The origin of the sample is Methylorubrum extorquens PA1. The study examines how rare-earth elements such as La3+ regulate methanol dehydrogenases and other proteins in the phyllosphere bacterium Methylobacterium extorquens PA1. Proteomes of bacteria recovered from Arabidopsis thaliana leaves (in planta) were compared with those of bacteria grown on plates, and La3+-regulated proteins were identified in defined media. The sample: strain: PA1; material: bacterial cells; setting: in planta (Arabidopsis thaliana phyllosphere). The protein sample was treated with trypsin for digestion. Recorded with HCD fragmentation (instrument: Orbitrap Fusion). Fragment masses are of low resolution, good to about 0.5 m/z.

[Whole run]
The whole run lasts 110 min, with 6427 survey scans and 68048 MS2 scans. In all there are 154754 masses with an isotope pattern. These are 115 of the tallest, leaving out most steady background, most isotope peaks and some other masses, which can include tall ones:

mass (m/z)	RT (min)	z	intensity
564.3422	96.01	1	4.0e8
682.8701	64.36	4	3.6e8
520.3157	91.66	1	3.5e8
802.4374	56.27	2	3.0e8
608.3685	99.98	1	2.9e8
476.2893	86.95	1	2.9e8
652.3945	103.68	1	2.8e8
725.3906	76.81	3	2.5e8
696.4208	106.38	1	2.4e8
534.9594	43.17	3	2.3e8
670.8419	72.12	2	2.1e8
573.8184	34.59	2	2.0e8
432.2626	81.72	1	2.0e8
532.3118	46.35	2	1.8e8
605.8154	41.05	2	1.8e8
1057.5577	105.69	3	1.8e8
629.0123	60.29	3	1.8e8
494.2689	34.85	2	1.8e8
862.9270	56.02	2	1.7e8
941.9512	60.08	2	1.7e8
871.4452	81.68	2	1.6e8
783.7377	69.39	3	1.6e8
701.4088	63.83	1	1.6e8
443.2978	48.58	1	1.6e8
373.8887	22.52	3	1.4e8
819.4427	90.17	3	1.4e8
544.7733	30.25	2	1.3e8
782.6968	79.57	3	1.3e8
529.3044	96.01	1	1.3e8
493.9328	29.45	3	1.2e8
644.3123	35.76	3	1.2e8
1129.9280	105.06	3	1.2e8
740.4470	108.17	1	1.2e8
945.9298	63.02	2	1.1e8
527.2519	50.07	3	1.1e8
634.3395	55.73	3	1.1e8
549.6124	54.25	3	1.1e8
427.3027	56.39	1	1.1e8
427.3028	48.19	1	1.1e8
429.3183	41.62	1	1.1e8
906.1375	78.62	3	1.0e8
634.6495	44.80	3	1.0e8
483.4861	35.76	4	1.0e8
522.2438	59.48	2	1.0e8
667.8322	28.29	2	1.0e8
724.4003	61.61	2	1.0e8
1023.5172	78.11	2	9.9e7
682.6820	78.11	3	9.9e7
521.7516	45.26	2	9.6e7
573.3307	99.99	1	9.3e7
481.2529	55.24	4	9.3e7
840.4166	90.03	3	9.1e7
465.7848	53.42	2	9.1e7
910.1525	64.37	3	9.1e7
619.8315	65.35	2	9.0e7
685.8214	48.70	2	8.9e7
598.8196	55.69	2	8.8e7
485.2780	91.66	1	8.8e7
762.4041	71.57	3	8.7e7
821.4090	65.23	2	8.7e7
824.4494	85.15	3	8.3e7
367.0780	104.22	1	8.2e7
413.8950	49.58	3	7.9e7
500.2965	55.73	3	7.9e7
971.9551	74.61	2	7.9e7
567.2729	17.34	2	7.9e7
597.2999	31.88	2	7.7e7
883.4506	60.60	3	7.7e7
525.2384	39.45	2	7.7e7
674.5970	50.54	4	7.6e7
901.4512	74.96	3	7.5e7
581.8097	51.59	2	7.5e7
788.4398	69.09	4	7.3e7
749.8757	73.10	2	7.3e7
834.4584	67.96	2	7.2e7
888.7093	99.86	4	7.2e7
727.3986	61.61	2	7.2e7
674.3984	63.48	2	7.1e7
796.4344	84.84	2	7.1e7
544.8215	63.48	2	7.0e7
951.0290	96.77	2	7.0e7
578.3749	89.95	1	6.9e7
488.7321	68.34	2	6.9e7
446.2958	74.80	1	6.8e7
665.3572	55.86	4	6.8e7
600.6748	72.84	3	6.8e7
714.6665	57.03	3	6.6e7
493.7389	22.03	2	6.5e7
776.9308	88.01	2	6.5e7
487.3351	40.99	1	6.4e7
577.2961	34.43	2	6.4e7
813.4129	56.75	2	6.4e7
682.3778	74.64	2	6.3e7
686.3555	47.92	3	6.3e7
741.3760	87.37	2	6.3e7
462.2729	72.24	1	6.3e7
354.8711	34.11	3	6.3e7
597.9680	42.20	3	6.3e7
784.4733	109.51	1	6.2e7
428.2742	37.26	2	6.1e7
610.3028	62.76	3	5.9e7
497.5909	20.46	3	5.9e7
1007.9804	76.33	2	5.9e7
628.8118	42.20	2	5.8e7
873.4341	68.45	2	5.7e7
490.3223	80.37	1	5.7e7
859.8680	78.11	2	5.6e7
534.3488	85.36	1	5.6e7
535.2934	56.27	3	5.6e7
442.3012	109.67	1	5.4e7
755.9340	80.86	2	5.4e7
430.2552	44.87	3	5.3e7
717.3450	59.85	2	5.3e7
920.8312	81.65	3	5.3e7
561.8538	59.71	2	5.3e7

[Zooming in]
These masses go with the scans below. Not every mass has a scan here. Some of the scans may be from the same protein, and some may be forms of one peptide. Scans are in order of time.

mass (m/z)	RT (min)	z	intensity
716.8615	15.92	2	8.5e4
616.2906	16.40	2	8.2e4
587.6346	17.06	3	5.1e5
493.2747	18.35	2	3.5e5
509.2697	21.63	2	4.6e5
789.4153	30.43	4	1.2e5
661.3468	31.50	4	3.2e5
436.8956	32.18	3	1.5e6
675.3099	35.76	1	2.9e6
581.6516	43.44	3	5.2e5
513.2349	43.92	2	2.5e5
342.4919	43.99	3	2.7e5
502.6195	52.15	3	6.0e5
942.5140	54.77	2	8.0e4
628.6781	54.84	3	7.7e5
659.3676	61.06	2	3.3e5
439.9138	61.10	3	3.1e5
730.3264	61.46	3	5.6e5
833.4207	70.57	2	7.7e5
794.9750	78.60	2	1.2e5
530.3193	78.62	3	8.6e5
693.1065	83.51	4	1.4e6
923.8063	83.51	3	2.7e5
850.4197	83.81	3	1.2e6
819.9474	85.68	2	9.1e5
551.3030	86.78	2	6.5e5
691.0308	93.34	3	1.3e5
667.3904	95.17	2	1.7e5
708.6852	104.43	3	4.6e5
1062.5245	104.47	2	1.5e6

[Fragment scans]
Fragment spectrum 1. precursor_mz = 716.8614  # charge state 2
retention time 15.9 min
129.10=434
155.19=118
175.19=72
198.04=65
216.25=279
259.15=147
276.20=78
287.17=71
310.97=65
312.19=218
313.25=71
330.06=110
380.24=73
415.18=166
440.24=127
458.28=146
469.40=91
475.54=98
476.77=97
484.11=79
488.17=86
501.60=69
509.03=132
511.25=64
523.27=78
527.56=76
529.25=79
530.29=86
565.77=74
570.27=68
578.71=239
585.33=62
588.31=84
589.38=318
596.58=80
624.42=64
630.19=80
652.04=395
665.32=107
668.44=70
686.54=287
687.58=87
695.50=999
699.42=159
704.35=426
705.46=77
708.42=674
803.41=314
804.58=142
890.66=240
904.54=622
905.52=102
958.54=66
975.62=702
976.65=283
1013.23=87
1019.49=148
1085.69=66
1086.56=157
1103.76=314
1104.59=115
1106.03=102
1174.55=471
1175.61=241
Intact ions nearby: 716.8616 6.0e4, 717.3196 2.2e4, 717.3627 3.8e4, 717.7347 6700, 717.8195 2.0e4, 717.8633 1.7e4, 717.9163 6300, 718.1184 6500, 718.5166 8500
Best hit: [Carbamyl]-SKAQATVDNAQTR [70%]; SK[Carbamyl]AQATVDNAQTR [10%]; anything else [20%]
Too few site-determining ions to place the modification firmly.
Assignments (top candidate):
y1	175.19
y2	276.20
y5	589.38
y6	704.35
y7	803.41
y8	904.54
y9	975.62
y10	1103.76
y11	1174.55
y12^2	652.04
b2	259.15
b4	458.28
b5	529.25
y10-H2O	1085.69
y10-NH3	1086.56
b3-H2O	312.19
b4-H2O	440.24
b5-H2O	511.25
y6 M+1	705.46
y7 M+1	804.58
y8 M+1	905.52
y9 M+1	976.65
y10 M+1	1104.59
y11 M+1	1175.61

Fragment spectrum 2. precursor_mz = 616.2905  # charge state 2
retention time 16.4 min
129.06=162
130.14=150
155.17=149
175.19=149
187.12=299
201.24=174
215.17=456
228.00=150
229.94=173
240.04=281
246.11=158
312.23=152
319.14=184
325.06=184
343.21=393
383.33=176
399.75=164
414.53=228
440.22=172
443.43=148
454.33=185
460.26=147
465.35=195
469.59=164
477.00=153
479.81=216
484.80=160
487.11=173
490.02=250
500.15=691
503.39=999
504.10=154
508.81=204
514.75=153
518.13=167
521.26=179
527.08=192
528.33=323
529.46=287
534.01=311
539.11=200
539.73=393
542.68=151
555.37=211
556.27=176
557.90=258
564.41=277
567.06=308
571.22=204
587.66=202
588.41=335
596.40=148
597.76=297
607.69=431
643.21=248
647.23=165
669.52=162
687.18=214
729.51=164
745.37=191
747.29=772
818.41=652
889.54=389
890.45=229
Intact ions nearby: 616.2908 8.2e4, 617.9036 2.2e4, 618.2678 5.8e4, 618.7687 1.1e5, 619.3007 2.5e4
Best hit: LTQAAEDC[Carbamidomethyl]PAR [99%]
Assignments:
y1	175.19
y2	246.11
y4	503.39
y6	747.29
y7	818.41
y8	889.54
b2	215.17
b7	729.51
b6-H2O	596.40
a2	187.12
y3 or b3	343.21
prec-H2O^2	607.69
y8 M+1	890.45

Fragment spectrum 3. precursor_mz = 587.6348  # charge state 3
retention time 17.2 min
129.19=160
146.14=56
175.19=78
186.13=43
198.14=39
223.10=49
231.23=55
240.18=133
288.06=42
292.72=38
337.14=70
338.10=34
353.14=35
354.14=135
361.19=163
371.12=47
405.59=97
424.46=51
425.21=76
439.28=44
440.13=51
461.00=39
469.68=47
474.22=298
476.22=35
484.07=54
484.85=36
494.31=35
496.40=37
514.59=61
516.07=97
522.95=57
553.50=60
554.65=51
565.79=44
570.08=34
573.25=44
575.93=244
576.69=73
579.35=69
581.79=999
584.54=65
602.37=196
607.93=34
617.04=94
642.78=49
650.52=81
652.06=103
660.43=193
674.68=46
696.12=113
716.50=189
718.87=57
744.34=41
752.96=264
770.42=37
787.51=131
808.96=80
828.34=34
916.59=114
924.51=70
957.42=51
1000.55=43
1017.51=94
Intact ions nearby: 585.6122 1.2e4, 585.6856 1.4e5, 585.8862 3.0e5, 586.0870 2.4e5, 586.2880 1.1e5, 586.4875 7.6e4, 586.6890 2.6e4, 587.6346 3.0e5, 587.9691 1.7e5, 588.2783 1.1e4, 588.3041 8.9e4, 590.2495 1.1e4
Best hit: QQNASSKTEANQLSVR [99%]
Assignments:
y1	175.19
y3	361.19
y4	474.22
y5	602.37
y6	716.50
y7	787.51
y8	916.59
y9	1017.51
y11^2	617.04
y12^2	660.43
y13^2	696.12
y14^2	752.96
b3	371.12
y7-NH3	770.42
b2-NH3	240.18
b3-H2O	353.14
b3-NH3	354.14
b4-NH3	425.21
prec-H2O^3	581.79

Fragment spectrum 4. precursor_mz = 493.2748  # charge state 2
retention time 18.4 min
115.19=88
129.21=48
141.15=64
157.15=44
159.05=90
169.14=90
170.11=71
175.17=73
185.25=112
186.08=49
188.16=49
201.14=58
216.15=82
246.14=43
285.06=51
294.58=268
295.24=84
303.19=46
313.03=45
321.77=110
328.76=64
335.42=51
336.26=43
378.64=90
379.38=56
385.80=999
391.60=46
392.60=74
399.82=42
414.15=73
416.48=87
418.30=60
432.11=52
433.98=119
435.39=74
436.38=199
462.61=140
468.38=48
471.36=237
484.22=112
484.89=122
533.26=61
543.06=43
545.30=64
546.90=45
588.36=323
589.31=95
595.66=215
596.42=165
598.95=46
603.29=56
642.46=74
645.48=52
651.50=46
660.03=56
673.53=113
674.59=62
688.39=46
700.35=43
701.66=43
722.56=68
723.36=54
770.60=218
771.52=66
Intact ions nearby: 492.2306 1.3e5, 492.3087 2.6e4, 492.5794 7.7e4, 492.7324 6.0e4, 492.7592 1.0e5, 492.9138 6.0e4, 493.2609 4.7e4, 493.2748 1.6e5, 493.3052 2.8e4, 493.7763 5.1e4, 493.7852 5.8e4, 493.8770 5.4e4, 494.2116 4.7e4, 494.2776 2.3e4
Best hit: QGVTVTPAGR [65%]; NAVLEGINR [5%]; anything else [30%]
Different peptides fit this precursor.
Assignments (top candidate):
y1	175.17
y3	303.19
y1-H2O	157.15
b2-NH3	169.14

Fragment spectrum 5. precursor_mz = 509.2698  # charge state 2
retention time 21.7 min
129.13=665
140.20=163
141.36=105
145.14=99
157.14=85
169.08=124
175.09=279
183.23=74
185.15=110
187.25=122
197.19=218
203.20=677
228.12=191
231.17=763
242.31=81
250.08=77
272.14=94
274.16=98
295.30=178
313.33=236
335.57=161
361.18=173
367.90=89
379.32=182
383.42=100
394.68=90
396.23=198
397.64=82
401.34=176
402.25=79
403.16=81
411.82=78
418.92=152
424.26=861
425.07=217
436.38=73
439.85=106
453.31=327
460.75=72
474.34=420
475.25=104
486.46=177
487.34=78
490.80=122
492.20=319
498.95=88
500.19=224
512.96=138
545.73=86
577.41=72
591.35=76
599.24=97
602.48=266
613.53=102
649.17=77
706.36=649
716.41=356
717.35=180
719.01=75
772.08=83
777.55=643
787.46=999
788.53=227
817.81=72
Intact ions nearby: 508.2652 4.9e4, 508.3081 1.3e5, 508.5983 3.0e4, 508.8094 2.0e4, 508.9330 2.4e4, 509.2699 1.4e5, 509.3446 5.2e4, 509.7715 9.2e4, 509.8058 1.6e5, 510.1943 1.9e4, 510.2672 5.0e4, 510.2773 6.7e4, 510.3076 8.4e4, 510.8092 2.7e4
Compared with scan 3, the neutral mass is about 743.36 Da lighter. Recurring here: that scan's y1, y3, y4, y5, y6 and y7.
Best hit: TEANQLSVR [99%]
Assignments:
y1	175.09
y3	361.18
y4	474.34
y5	602.48
y6	716.41
y7	787.46
b2	231.17
y1-H2O	157.14
a2	203.20
a3 or y2	274.16
prec-H2O^2	500.19
y4 M+1	475.25
y6 M+1	717.35
y7 M+1	788.53

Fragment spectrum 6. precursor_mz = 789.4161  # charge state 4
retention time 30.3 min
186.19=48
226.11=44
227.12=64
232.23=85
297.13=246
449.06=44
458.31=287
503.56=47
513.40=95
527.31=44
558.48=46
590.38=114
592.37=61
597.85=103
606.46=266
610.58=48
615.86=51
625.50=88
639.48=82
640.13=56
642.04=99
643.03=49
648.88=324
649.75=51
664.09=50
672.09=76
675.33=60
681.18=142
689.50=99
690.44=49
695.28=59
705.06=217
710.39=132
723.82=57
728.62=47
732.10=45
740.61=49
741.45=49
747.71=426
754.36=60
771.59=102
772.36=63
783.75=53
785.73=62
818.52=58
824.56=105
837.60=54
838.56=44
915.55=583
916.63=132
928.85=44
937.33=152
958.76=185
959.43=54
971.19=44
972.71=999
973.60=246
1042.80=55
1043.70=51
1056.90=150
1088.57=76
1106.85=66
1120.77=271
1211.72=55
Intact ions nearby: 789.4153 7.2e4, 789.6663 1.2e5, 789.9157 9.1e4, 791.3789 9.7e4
Best hit: VGAERNEAEARPKPAAPGAAPAQPEVTVSQR [90%]
Assignments:
y5	590.38
y6	689.50
y7	818.52
y8	915.55
y8^2	458.31
y11	1211.72
y11^2	606.46
y12^2	642.04
y15^2	754.36
y21^3	710.39
b5	513.40
b11^2	592.37
b16^2	824.56
b19^2	937.33
b20^2	972.71
b20^3	648.88
b21^3	681.18
b22^2	1056.90
b23^2	1120.77
b23^3	747.71
b13^2 or b22^3	705.06
y6 M+1	690.44
y8 M+1	916.63

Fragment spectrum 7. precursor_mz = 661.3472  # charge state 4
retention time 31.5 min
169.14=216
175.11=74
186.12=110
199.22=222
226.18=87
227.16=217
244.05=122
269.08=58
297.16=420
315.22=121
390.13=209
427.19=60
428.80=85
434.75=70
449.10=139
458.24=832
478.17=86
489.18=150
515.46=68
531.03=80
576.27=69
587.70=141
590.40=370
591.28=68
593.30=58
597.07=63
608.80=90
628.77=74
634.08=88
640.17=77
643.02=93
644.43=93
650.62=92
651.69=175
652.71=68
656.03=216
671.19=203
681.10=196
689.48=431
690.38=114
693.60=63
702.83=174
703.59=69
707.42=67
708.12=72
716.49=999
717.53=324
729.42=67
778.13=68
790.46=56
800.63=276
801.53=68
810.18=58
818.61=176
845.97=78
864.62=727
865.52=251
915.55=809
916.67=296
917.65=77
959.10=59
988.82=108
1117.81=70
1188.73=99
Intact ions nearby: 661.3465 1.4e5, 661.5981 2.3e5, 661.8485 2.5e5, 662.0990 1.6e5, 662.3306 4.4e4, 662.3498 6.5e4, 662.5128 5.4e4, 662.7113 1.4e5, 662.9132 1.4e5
Relative to scan 6, this peptide measures about 512.28 Da lighter. Shared peaks include that scan's y5, y6, y7, y8 and y8^2. Shifted by that mass, divided by the ion's charge: scan 6's b19^2 to 681.10 (b14^2 here), b20^2 to 716.49 (b15^2 here), b20^3 to 478.17 (b15^3 here), b23^2 to 864.62 (b18^2 here).
Best hit: NEAEARPKPAAPGAAPAQPEVTVSQR [99%]
Assignments:
y1	175.11
y3	390.13
y4	489.18
y5	590.40
y6	689.48
y7	818.61
y8	915.55
y8^2	458.24
b2	244.05
b3	315.22
b5	515.46
b6	671.19
b14^2	681.10
b15^2	716.49
b15^3	478.17
b18^2	864.62
b2-H2O	226.18
b2-NH3	227.16
b3-H2O	297.16
b4-NH3	427.19
b15-H2O^2	707.42
b17^2 or y24^3	800.63
y5 M+1	591.28
y6 M+1	690.38
y8 M+1	916.67

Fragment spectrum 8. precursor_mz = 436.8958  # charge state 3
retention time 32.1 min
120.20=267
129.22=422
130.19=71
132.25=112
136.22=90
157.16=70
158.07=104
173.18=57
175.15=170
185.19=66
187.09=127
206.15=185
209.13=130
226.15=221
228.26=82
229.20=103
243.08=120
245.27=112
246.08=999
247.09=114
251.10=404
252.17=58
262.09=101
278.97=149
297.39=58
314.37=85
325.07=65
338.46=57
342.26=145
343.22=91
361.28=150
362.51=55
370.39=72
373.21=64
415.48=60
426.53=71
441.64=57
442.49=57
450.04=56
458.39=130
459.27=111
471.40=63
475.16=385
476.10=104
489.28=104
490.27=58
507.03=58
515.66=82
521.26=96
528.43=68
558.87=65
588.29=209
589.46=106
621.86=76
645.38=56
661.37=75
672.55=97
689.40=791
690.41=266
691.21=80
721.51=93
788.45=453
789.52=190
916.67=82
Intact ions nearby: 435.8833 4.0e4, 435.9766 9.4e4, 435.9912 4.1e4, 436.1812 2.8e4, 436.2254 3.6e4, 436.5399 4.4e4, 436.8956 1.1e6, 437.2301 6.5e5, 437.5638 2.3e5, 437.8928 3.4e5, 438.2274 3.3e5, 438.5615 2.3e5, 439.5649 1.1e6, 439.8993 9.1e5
Best hit: MAVANPAVPPDAR [95%]
Assignments:
y1	175.15
y2	246.08
y3	361.28
y4	458.39
b4	373.21
b9^2	426.53
b10^2	475.16
y1-H2O	157.16
y1-NH3	158.07
y2-H2O	228.26
y2-NH3	229.20
b2-H2O	185.19
b12-H2O^2	558.87

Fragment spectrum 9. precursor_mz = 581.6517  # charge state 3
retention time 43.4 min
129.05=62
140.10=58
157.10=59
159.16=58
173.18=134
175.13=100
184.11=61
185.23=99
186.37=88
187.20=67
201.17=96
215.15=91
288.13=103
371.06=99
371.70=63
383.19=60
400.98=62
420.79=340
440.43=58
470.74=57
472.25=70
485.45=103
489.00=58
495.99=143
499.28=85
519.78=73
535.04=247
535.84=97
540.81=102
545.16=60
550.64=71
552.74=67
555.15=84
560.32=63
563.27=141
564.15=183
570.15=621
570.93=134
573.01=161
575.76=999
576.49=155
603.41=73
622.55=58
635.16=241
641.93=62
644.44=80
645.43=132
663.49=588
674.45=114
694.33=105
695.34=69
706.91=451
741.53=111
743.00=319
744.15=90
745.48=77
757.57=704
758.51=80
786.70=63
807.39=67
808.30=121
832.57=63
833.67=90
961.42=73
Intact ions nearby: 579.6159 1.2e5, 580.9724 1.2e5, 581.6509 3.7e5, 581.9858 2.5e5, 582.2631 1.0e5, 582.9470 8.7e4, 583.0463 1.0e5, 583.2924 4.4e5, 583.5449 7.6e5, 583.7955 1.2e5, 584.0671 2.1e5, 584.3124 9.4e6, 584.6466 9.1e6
Best hit: QTTSGEAVEVPVTLRR [99%]
Assignments:
y1	175.13
y4	545.16
y5	644.44
y6	741.53
y7^2	420.79
y8^2	485.45
y9^2	535.04
y10^2	570.15
y11^2	635.16
y12^2	663.49
y14^2	757.57
y15^2	808.30
y13^2 or b14^2	706.91
prec-H2O^3	575.76

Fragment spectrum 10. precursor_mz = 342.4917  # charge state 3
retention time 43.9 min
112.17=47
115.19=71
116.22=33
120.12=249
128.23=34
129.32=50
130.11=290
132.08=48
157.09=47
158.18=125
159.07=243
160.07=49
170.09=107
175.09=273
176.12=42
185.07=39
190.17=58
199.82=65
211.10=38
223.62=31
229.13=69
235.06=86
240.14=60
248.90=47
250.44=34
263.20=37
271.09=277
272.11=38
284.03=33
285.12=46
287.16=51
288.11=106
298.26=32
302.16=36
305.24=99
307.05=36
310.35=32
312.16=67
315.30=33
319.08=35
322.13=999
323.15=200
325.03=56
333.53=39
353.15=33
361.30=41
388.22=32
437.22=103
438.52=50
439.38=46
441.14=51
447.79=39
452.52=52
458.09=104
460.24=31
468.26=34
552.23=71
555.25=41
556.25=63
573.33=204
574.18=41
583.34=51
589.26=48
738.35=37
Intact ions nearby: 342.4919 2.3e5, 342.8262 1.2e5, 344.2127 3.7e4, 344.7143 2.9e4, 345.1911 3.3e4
Best hit: MRWDDFR [99%]
Assignments:
y1	175.09
y2	322.13
y3	437.22
y4	552.23
y5	738.35
y6^2	447.79
b2	288.11
b4	589.26
y1-H2O	157.09
y2-NH3	305.24
b2-NH3	271.09
immonium F	120.12
immonium W	159.07

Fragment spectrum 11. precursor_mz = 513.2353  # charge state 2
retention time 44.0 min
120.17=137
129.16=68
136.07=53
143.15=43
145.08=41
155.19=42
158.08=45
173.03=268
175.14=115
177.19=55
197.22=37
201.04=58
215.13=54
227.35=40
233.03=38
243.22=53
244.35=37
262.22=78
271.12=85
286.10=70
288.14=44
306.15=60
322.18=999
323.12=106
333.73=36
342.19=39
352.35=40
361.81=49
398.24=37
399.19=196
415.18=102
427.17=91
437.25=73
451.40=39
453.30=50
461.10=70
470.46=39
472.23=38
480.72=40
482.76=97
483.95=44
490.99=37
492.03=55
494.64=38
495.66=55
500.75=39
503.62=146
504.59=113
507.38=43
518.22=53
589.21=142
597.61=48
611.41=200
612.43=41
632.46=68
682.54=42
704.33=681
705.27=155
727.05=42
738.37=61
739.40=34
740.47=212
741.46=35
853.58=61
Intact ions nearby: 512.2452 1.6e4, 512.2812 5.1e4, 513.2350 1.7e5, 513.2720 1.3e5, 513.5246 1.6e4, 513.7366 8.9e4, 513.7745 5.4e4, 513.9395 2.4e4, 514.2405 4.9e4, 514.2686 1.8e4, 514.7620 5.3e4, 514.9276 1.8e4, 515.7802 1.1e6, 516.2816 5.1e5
Same neutral mass as scan 10, at another charge and at about the same time. Shared peaks include that scan's b2, b4, y1, y2, y3 and y5.
Best hit: MRWDDFR [95%]
Assignments:
y1	175.14
y2	322.18
y3	437.25
y5	738.37
b2	288.14
b4	589.21
b5	704.33
y1-NH3	158.08
b2-NH3	271.12
immonium F	120.17
b5 M+1	705.27
y5 M+1	739.40

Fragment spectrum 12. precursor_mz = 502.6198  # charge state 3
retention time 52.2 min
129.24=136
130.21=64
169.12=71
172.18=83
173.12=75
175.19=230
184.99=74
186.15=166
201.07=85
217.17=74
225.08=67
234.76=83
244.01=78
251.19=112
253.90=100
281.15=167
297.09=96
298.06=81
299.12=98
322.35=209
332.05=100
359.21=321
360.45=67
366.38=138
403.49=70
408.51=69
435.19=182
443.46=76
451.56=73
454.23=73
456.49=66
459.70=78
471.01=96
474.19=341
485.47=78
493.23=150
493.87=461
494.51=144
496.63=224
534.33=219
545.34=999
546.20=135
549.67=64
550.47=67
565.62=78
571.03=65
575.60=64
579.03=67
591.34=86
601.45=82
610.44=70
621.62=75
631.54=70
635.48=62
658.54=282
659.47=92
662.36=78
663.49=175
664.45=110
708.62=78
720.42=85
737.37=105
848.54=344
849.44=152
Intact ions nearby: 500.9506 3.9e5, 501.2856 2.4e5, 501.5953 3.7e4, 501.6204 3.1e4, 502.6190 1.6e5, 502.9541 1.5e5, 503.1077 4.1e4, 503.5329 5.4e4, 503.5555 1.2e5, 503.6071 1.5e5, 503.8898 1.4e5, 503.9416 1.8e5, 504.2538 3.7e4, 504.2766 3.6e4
Best hit: LHAIVEGQIADIAR [99%]
Assignments:
y1	175.19
y3	359.21
y4	474.19
y5	545.34
y6	658.54
b2	251.19
b3	322.35
b4	435.19
b5	534.33
b6	663.49
b7	720.42
b8	848.54
y5 M+1	546.20
y6 M+1	659.47
b8 M+1	849.44

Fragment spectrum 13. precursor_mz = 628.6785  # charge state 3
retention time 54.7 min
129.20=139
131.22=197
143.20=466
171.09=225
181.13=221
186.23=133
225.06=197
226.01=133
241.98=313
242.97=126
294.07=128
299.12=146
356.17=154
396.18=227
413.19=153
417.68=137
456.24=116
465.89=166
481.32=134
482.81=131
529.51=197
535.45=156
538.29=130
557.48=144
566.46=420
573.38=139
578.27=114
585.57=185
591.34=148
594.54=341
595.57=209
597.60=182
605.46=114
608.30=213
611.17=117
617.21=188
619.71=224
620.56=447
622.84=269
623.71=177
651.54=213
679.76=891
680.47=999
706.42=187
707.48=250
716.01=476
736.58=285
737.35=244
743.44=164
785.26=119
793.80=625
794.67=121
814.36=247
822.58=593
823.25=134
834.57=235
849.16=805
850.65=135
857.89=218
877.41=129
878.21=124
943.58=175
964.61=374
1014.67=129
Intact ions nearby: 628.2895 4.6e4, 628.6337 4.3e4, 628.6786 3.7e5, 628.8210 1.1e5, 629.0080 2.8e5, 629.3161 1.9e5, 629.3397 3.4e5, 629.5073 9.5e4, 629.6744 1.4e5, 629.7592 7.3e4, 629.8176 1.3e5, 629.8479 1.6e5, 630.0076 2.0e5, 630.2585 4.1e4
Best hit: AVQNIGLLQLKDEEASR [99%]
Assignments:
y5	591.34
y6	706.42
y7	834.57
y9^2	538.29
y10^2	594.54
y11^2	651.54
y12^2	679.76
y13^2	736.58
y14^2	793.80
y15^2	857.89
b2	171.09
b3	299.12
b4	413.19
a2	143.20
b4-NH3 or b8-H2O^2	396.18
y14^3 or y9-H2O^2	529.51
prec-H2O^3	622.84

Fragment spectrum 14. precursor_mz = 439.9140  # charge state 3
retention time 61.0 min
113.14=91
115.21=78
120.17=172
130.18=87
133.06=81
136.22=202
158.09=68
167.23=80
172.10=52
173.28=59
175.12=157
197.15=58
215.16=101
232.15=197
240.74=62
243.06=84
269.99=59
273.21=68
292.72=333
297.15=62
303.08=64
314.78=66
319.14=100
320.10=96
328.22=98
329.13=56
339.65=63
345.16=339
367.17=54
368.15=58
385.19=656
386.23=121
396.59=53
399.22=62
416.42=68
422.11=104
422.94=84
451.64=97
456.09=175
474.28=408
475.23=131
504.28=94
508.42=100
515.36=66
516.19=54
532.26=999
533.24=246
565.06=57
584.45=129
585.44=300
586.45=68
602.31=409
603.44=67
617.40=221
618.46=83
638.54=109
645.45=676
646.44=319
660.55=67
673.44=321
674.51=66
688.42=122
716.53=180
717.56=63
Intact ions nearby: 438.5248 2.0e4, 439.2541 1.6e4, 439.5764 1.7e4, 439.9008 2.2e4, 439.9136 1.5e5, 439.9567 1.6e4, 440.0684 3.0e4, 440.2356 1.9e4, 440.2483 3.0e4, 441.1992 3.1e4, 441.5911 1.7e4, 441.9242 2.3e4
Best hit: RLDFLAQELGR [99%]
Assignments:
y1	175.12
y2	232.15
y3	345.16
y4	474.28
y5	602.31
y6	673.44
b3	385.19
b4	532.26
b5	645.45
b6	716.53
y1-NH3	158.09
y2-NH3	215.16
b3-H2O	367.17
b4-NH3	515.36
a4	504.28
y3-NH3 or y6-H2O^2	328.22
immonium F	120.17
b3 M+1	386.23
y4 M+1	475.23
b4 M+1	533.24
y5 M+1	603.44
b5 M+1	646.44
y6 M+1	674.51
b6 M+1	717.56

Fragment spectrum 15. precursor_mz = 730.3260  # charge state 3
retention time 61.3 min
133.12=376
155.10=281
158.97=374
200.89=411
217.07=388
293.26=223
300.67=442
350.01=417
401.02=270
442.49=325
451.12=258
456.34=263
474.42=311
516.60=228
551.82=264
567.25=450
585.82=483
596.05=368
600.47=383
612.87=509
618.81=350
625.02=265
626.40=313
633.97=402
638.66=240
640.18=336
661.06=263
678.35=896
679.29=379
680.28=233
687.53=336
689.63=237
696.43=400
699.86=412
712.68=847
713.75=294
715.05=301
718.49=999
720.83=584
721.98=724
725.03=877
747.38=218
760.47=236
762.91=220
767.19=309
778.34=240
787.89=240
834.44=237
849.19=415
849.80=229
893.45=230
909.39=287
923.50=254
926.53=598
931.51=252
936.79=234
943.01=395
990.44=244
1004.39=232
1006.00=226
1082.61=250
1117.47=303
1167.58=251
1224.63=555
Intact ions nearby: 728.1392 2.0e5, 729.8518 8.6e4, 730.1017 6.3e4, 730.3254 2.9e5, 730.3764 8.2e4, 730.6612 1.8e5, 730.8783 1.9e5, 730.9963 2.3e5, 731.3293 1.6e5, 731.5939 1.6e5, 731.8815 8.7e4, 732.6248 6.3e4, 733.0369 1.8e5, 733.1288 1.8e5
Best hit: SGC[Carbamidomethyl]GMAQAAMGPFYC[Carbamidomethyl]PLDKK [90%]
Assignments:
y5	600.47
y6	760.47
y7	923.50
y9	1167.58
y10	1224.63
y10^2	612.87
y11^2	678.35
y15^2	849.19
y17^2	943.01
b9	834.44
b13^2	633.97
b10-H2O^2	474.42
b11-H2O	1004.39
b13-H2O^2	625.02

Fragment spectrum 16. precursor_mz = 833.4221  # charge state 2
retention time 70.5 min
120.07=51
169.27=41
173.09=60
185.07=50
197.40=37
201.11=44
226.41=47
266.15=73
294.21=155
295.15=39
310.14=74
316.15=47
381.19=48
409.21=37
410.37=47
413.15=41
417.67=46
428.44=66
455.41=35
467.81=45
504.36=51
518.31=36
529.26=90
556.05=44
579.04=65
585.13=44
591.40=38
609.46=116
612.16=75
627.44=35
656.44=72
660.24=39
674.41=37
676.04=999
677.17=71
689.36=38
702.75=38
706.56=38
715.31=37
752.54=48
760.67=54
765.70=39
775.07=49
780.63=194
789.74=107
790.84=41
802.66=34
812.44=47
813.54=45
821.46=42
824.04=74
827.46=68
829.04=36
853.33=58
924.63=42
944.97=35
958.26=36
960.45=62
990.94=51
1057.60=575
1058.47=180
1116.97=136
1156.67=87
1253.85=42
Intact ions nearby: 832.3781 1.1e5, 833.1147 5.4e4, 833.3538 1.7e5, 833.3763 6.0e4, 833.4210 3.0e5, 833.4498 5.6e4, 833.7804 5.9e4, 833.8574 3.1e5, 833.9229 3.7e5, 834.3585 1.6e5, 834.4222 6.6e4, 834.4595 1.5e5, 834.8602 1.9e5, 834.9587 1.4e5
Best hit: SLDPPVPEADIDLER [99%]
Assignments:
y8	960.45
y9	1057.60
y9^2	529.26
y10	1156.67
y10^2	579.04
y11	1253.85
y12^2	676.04
y14^2	789.74
b2	201.11
b3	316.15
b4	413.15
b6	609.46
b7	706.56
b6-H2O	591.40
a2	173.09
y9 M+1	1058.47

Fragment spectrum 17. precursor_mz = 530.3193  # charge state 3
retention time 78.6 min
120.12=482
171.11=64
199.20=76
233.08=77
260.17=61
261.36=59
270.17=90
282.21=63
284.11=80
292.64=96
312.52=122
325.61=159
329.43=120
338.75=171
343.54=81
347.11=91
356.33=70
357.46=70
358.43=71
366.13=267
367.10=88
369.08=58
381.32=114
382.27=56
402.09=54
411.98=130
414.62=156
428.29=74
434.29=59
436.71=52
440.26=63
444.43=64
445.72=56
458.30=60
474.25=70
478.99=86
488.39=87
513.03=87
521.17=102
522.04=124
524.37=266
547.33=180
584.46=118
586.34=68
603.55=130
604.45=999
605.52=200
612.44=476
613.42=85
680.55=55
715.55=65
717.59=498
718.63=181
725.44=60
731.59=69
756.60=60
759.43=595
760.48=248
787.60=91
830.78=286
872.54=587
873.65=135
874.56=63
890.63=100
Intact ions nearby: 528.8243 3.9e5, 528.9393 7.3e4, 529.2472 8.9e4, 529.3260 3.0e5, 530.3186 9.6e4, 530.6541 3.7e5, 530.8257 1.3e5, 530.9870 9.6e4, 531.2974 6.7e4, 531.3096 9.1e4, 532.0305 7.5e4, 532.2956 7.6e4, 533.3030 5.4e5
Best hit: VRENLFLIGLSSLK [99%]
Assignments:
y2	260.17
y3	347.11
y4	434.29
y5	547.33
y6	604.45
y7	717.59
y8	830.78
b5	612.44
b6	759.43
b7	872.54
b9^2	522.04
y6-H2O	586.34
b9-H2O^2	513.03
a5	584.46
immonium F	120.12
y6 M+1	605.52
b5 M+1	613.42
y7 M+1	718.63
b6 M+1	760.48
b7 M+1	873.65

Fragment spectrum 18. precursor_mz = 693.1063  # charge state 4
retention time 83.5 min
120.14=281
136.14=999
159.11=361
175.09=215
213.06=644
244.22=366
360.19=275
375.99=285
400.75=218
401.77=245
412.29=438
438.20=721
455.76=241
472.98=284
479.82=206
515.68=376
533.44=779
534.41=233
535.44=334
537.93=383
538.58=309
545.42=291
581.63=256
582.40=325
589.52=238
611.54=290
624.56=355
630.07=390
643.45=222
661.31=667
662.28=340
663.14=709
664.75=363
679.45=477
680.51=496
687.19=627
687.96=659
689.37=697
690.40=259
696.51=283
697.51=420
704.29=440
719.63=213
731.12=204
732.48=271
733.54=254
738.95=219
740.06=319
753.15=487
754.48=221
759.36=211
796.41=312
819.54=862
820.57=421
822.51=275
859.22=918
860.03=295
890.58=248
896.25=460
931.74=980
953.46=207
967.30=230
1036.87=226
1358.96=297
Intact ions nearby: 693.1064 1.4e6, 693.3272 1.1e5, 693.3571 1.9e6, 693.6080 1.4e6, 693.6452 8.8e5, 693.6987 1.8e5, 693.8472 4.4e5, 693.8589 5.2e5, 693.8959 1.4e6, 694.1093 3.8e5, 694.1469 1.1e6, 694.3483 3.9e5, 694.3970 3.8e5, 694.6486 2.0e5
Best hit: FRDVKDLDIVGVFPDYASAQTAWR [99%]
Assignments:
y1	175.09
y4	533.44
y5	661.31
y6	732.48
y7	819.54
y8	890.58
b7^2	438.20
b11^2	630.07
b12^2	679.45
b13^2	753.15
b15^2	859.22
y5-H2O	643.45
b16-H2O^2	931.74
b17-H2O^2	967.30
immonium F	120.14
immonium Y	136.14
immonium W	159.11
y4 M+1	534.41
y5 M+1	662.28
y7 M+1	820.57

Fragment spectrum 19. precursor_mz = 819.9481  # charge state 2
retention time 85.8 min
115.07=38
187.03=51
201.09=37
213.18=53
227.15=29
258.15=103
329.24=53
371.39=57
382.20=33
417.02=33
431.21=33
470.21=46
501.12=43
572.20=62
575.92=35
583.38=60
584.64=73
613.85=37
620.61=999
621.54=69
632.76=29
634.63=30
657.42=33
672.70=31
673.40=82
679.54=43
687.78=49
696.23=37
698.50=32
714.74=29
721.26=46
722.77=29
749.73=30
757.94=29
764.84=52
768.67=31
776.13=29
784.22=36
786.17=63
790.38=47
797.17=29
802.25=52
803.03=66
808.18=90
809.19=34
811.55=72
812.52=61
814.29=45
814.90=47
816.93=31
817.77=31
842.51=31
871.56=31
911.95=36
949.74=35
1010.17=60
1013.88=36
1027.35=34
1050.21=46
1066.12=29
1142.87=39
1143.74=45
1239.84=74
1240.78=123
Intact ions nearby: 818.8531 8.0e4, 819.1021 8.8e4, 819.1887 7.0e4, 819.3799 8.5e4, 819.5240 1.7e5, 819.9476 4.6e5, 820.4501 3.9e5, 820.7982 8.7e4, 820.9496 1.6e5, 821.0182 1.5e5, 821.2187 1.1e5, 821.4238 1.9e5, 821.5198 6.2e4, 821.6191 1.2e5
Best hit: AAAGEPPSFLDIVPVR [99%]
Assignments:
y3	371.39
y5	583.38
y6	698.50
y10	1142.87
y11	1239.84
y11^2	620.61
b5-H2O	382.20
a2	115.07
a13	1240.78

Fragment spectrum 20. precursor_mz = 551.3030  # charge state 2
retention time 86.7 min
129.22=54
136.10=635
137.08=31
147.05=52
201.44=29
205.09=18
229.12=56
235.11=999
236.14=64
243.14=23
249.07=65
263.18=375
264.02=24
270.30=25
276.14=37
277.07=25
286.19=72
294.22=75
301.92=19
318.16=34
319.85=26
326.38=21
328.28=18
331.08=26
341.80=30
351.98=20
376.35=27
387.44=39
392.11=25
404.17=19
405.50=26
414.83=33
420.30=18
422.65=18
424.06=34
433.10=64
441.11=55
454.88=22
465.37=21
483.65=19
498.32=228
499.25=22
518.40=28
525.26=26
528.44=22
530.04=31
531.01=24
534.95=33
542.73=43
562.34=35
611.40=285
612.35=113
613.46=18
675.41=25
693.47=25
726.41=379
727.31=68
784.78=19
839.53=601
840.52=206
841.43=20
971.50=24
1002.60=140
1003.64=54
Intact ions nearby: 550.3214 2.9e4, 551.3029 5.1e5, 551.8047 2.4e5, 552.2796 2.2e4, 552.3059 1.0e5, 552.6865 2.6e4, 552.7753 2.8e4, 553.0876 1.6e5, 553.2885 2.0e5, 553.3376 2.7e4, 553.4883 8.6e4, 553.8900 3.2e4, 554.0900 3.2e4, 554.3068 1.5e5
Best hit: VYIDLGFFK [99%]
Assignments:
y1	147.05
y2	294.22
y4	498.32
y5	611.40
y6	726.41
y7	839.53
y8	1002.60
b2	263.18
b3	376.35
y1-H2O	129.22
y2-H2O	276.14
a2	235.11
immonium Y	136.10
y4 M+1	499.25
y5 M+1	612.35
y6 M+1	727.31
y7 M+1	840.52
y8 M+1	1003.64

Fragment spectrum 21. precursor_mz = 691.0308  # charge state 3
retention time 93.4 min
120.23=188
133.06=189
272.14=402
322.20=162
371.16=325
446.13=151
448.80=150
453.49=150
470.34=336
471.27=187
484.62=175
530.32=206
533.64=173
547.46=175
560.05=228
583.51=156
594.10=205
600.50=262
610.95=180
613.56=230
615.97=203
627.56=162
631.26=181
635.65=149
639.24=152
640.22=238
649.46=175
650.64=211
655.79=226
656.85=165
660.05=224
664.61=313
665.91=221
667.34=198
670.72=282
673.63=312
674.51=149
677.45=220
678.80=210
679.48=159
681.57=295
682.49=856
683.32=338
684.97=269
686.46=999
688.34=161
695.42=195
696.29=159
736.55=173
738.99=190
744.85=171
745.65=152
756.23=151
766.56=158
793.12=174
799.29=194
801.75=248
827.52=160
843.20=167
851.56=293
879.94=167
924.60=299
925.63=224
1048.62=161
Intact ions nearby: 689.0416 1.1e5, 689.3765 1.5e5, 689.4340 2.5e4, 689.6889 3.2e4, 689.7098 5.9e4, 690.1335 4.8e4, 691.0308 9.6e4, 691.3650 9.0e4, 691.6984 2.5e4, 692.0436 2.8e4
Best hit: no confident match

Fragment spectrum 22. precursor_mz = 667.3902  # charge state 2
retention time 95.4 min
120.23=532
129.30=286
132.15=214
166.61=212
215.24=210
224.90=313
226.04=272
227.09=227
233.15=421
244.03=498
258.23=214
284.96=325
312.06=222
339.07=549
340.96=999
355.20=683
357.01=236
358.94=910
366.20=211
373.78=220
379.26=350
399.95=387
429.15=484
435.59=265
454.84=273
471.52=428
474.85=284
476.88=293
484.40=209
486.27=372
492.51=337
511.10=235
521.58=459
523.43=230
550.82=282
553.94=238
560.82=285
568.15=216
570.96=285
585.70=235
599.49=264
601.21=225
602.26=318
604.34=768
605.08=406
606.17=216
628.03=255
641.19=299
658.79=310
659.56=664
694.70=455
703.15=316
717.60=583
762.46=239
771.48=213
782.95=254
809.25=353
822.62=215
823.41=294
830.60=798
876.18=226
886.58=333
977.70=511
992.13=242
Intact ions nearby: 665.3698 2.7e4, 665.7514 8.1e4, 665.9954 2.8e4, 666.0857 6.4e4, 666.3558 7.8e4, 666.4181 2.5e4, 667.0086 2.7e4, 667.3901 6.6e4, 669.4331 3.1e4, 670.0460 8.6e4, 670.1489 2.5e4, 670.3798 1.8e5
Against scan 17, the neutral mass is about 255.17 Da lighter. Recurring here: that scan's y6, y7 and y8. Moved by the same mass: scan 17's b5 to 357.01 (b3 here).
Best hit: ENLFLIGLSSLK [90%]
Assignments:
y6	604.34
y7	717.60
y8	830.60
y9	977.70
b2	244.03
b3	357.01
y1-H2O	129.30
b4-H2O	486.27
b5-H2O	599.49
prec-H2O^2	658.79
immonium F	120.23

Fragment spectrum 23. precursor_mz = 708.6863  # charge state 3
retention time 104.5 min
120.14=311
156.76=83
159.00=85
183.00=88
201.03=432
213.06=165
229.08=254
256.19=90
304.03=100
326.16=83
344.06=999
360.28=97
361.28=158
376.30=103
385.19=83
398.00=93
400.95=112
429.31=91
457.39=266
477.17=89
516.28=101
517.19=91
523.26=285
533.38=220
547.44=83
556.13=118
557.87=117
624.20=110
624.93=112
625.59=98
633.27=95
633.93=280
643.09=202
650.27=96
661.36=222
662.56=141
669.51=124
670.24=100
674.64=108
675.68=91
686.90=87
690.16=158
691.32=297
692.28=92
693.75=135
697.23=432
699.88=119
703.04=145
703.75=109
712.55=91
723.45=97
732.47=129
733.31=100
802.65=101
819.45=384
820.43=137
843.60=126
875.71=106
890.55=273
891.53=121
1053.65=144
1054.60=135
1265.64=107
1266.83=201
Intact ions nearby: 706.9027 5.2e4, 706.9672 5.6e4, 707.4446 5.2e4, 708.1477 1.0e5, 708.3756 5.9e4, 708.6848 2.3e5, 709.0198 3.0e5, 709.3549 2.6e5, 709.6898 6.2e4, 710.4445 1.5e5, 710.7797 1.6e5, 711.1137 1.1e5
Relative to scan 18, this peptide measures about 645.36 Da lighter. Shared peaks include scan 18's y4, y5, y6, y7 and y8.
Best hit: DLDIVGVFPDYASAQTAWR [99%]
Assignments:
y2	361.28
y4	533.38
y5	661.36
y6	732.47
y7	819.45
y8	890.55
y11	1265.64
y11^2	633.27
b3	344.06
b4	457.39
b7	712.55
b13^2	697.23
b14-H2O^2	723.45
a2	201.03
a4	429.31
y9 or b10-H2O	1053.65
prec-H2O^3	703.04
immonium F	120.14
y7 M+1	820.43
y8 M+1	891.53

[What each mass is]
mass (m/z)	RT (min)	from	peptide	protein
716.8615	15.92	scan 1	[Carbamyl]-SKAQATVDNAQTR (site uncertain)	DUF4170 domain-containing protein (A0A1S1P095)
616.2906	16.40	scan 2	LTQAAEDC[Carbamidomethyl]PAR	YicC family protein (A0AAX3WPE8)
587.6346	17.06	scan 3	QQNASSKTEANQLSVR	Zinc metallopeptidase (A0A1P8QPA7)
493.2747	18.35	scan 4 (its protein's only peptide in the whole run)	QGVTVTPAGR (uncertain)	LysR family transcriptional regulator (A0A2N9AMH7), if the peptide is right (rests on one peptide)
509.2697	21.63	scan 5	TEANQLSVR	Zinc metallopeptidase (A0A1P8QPA7)
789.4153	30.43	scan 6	VGAERNEAEARPKPAAPGAAPAQPEVTVSQR	Histidine kinase (A0AAX3WL86)
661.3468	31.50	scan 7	NEAEARPKPAAPGAAPAQPEVTVSQR	Histidine kinase (A0AAX3WL86)
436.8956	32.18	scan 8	MAVANPAVPPDAR	uraH
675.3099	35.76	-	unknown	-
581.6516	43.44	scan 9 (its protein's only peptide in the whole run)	QTTSGEAVEVPVTLRR	DUF2382 domain-containing protein (A0A1S1PBH5) (rests on one peptide)
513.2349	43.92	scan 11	MRWDDFR	Zinc metallopeptidase (A0A1P8QPA7)
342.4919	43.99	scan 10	MRWDDFR	Zinc metallopeptidase (A0A1P8QPA7)
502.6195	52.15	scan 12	LHAIVEGQIADIAR	YicC family protein (A0AAX3WPE8)
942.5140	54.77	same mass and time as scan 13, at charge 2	AVQNIGLLQLKDEEASR	Histidine kinase (A0AAX3WL86)
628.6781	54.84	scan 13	AVQNIGLLQLKDEEASR	Histidine kinase (A0AAX3WL86)
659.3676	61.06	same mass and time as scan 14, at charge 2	RLDFLAQELGR	YicC family protein (A0AAX3WPE8)
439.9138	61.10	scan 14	RLDFLAQELGR	YicC family protein (A0AAX3WPE8)
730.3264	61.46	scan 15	SGC[Carbamidomethyl]GMAQAAMGPFYC[Carbamidomethyl]PLDKK	Zinc metallopeptidase (A0A1P8QPA7)
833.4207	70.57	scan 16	SLDPPVPEADIDLER	Histidine kinase (A0AAX3WL86)
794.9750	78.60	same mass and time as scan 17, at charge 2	VRENLFLIGLSSLK	Histidine kinase (A0AAX3WL86)
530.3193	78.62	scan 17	VRENLFLIGLSSLK	Histidine kinase (A0AAX3WL86)
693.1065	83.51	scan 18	FRDVKDLDIVGVFPDYASAQTAWR	DUF4170 domain-containing protein (A0A1S1P095)
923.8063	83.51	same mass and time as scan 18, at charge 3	FRDVKDLDIVGVFPDYASAQTAWR	DUF4170 domain-containing protein (A0A1S1P095)
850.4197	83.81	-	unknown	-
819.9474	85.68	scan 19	AAAGEPPSFLDIVPVR	uraH
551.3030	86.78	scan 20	VYIDLGFFK	Zinc metallopeptidase (A0A1P8QPA7)
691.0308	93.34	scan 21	unknown	-
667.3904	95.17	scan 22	ENLFLIGLSSLK	Histidine kinase (A0AAX3WL86)
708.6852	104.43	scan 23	DLDIVGVFPDYASAQTAWR	DUF4170 domain-containing protein (A0A1S1P095)
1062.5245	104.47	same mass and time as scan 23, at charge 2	DLDIVGVFPDYASAQTAWR	DUF4170 domain-containing protein (A0A1S1P095)

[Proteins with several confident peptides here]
- Scans 1, 18 and 23: 3 peptides of DUF4170 domain-containing protein (BK022_12385, A0A1S1P095, Methylorubrum extorquens). These scans cover residues 27-63 of its 75 residues.
- Scans 2, 12 and 14: 3 peptides of YicC family protein (KEC54_11470, A0AAX3WPE8, Methylorubrum extorquens). These scans cover residues 167-191 and 258-268 of its 304 residues.
- Scans 3, 5, 10, 11, 15 and 20: 5 peptides of Zinc metallopeptidase (KEC54_23785, A0A1P8QPA7, Methylorubrum extorquens). These scans cover residues 1-7, 130-158 and 198-213 of its 301 residues.
- Scans 6, 7, 13, 16, 17 and 22: 6 peptides of Histidine kinase (KEC54_05010, A0AAX3WL86, Methylorubrum extorquens). These scans cover residues 40-54, 284-314, 401-417 and 428-441 of its 492 residues.
- Scans 8 and 19: 2 peptides of 5-hydroxyisourate hydrolase (uraH, A0AAX3WMU7, Methylorubrum extorquens). These scans cover residues 1-13 and 85-100 of its 131 residues.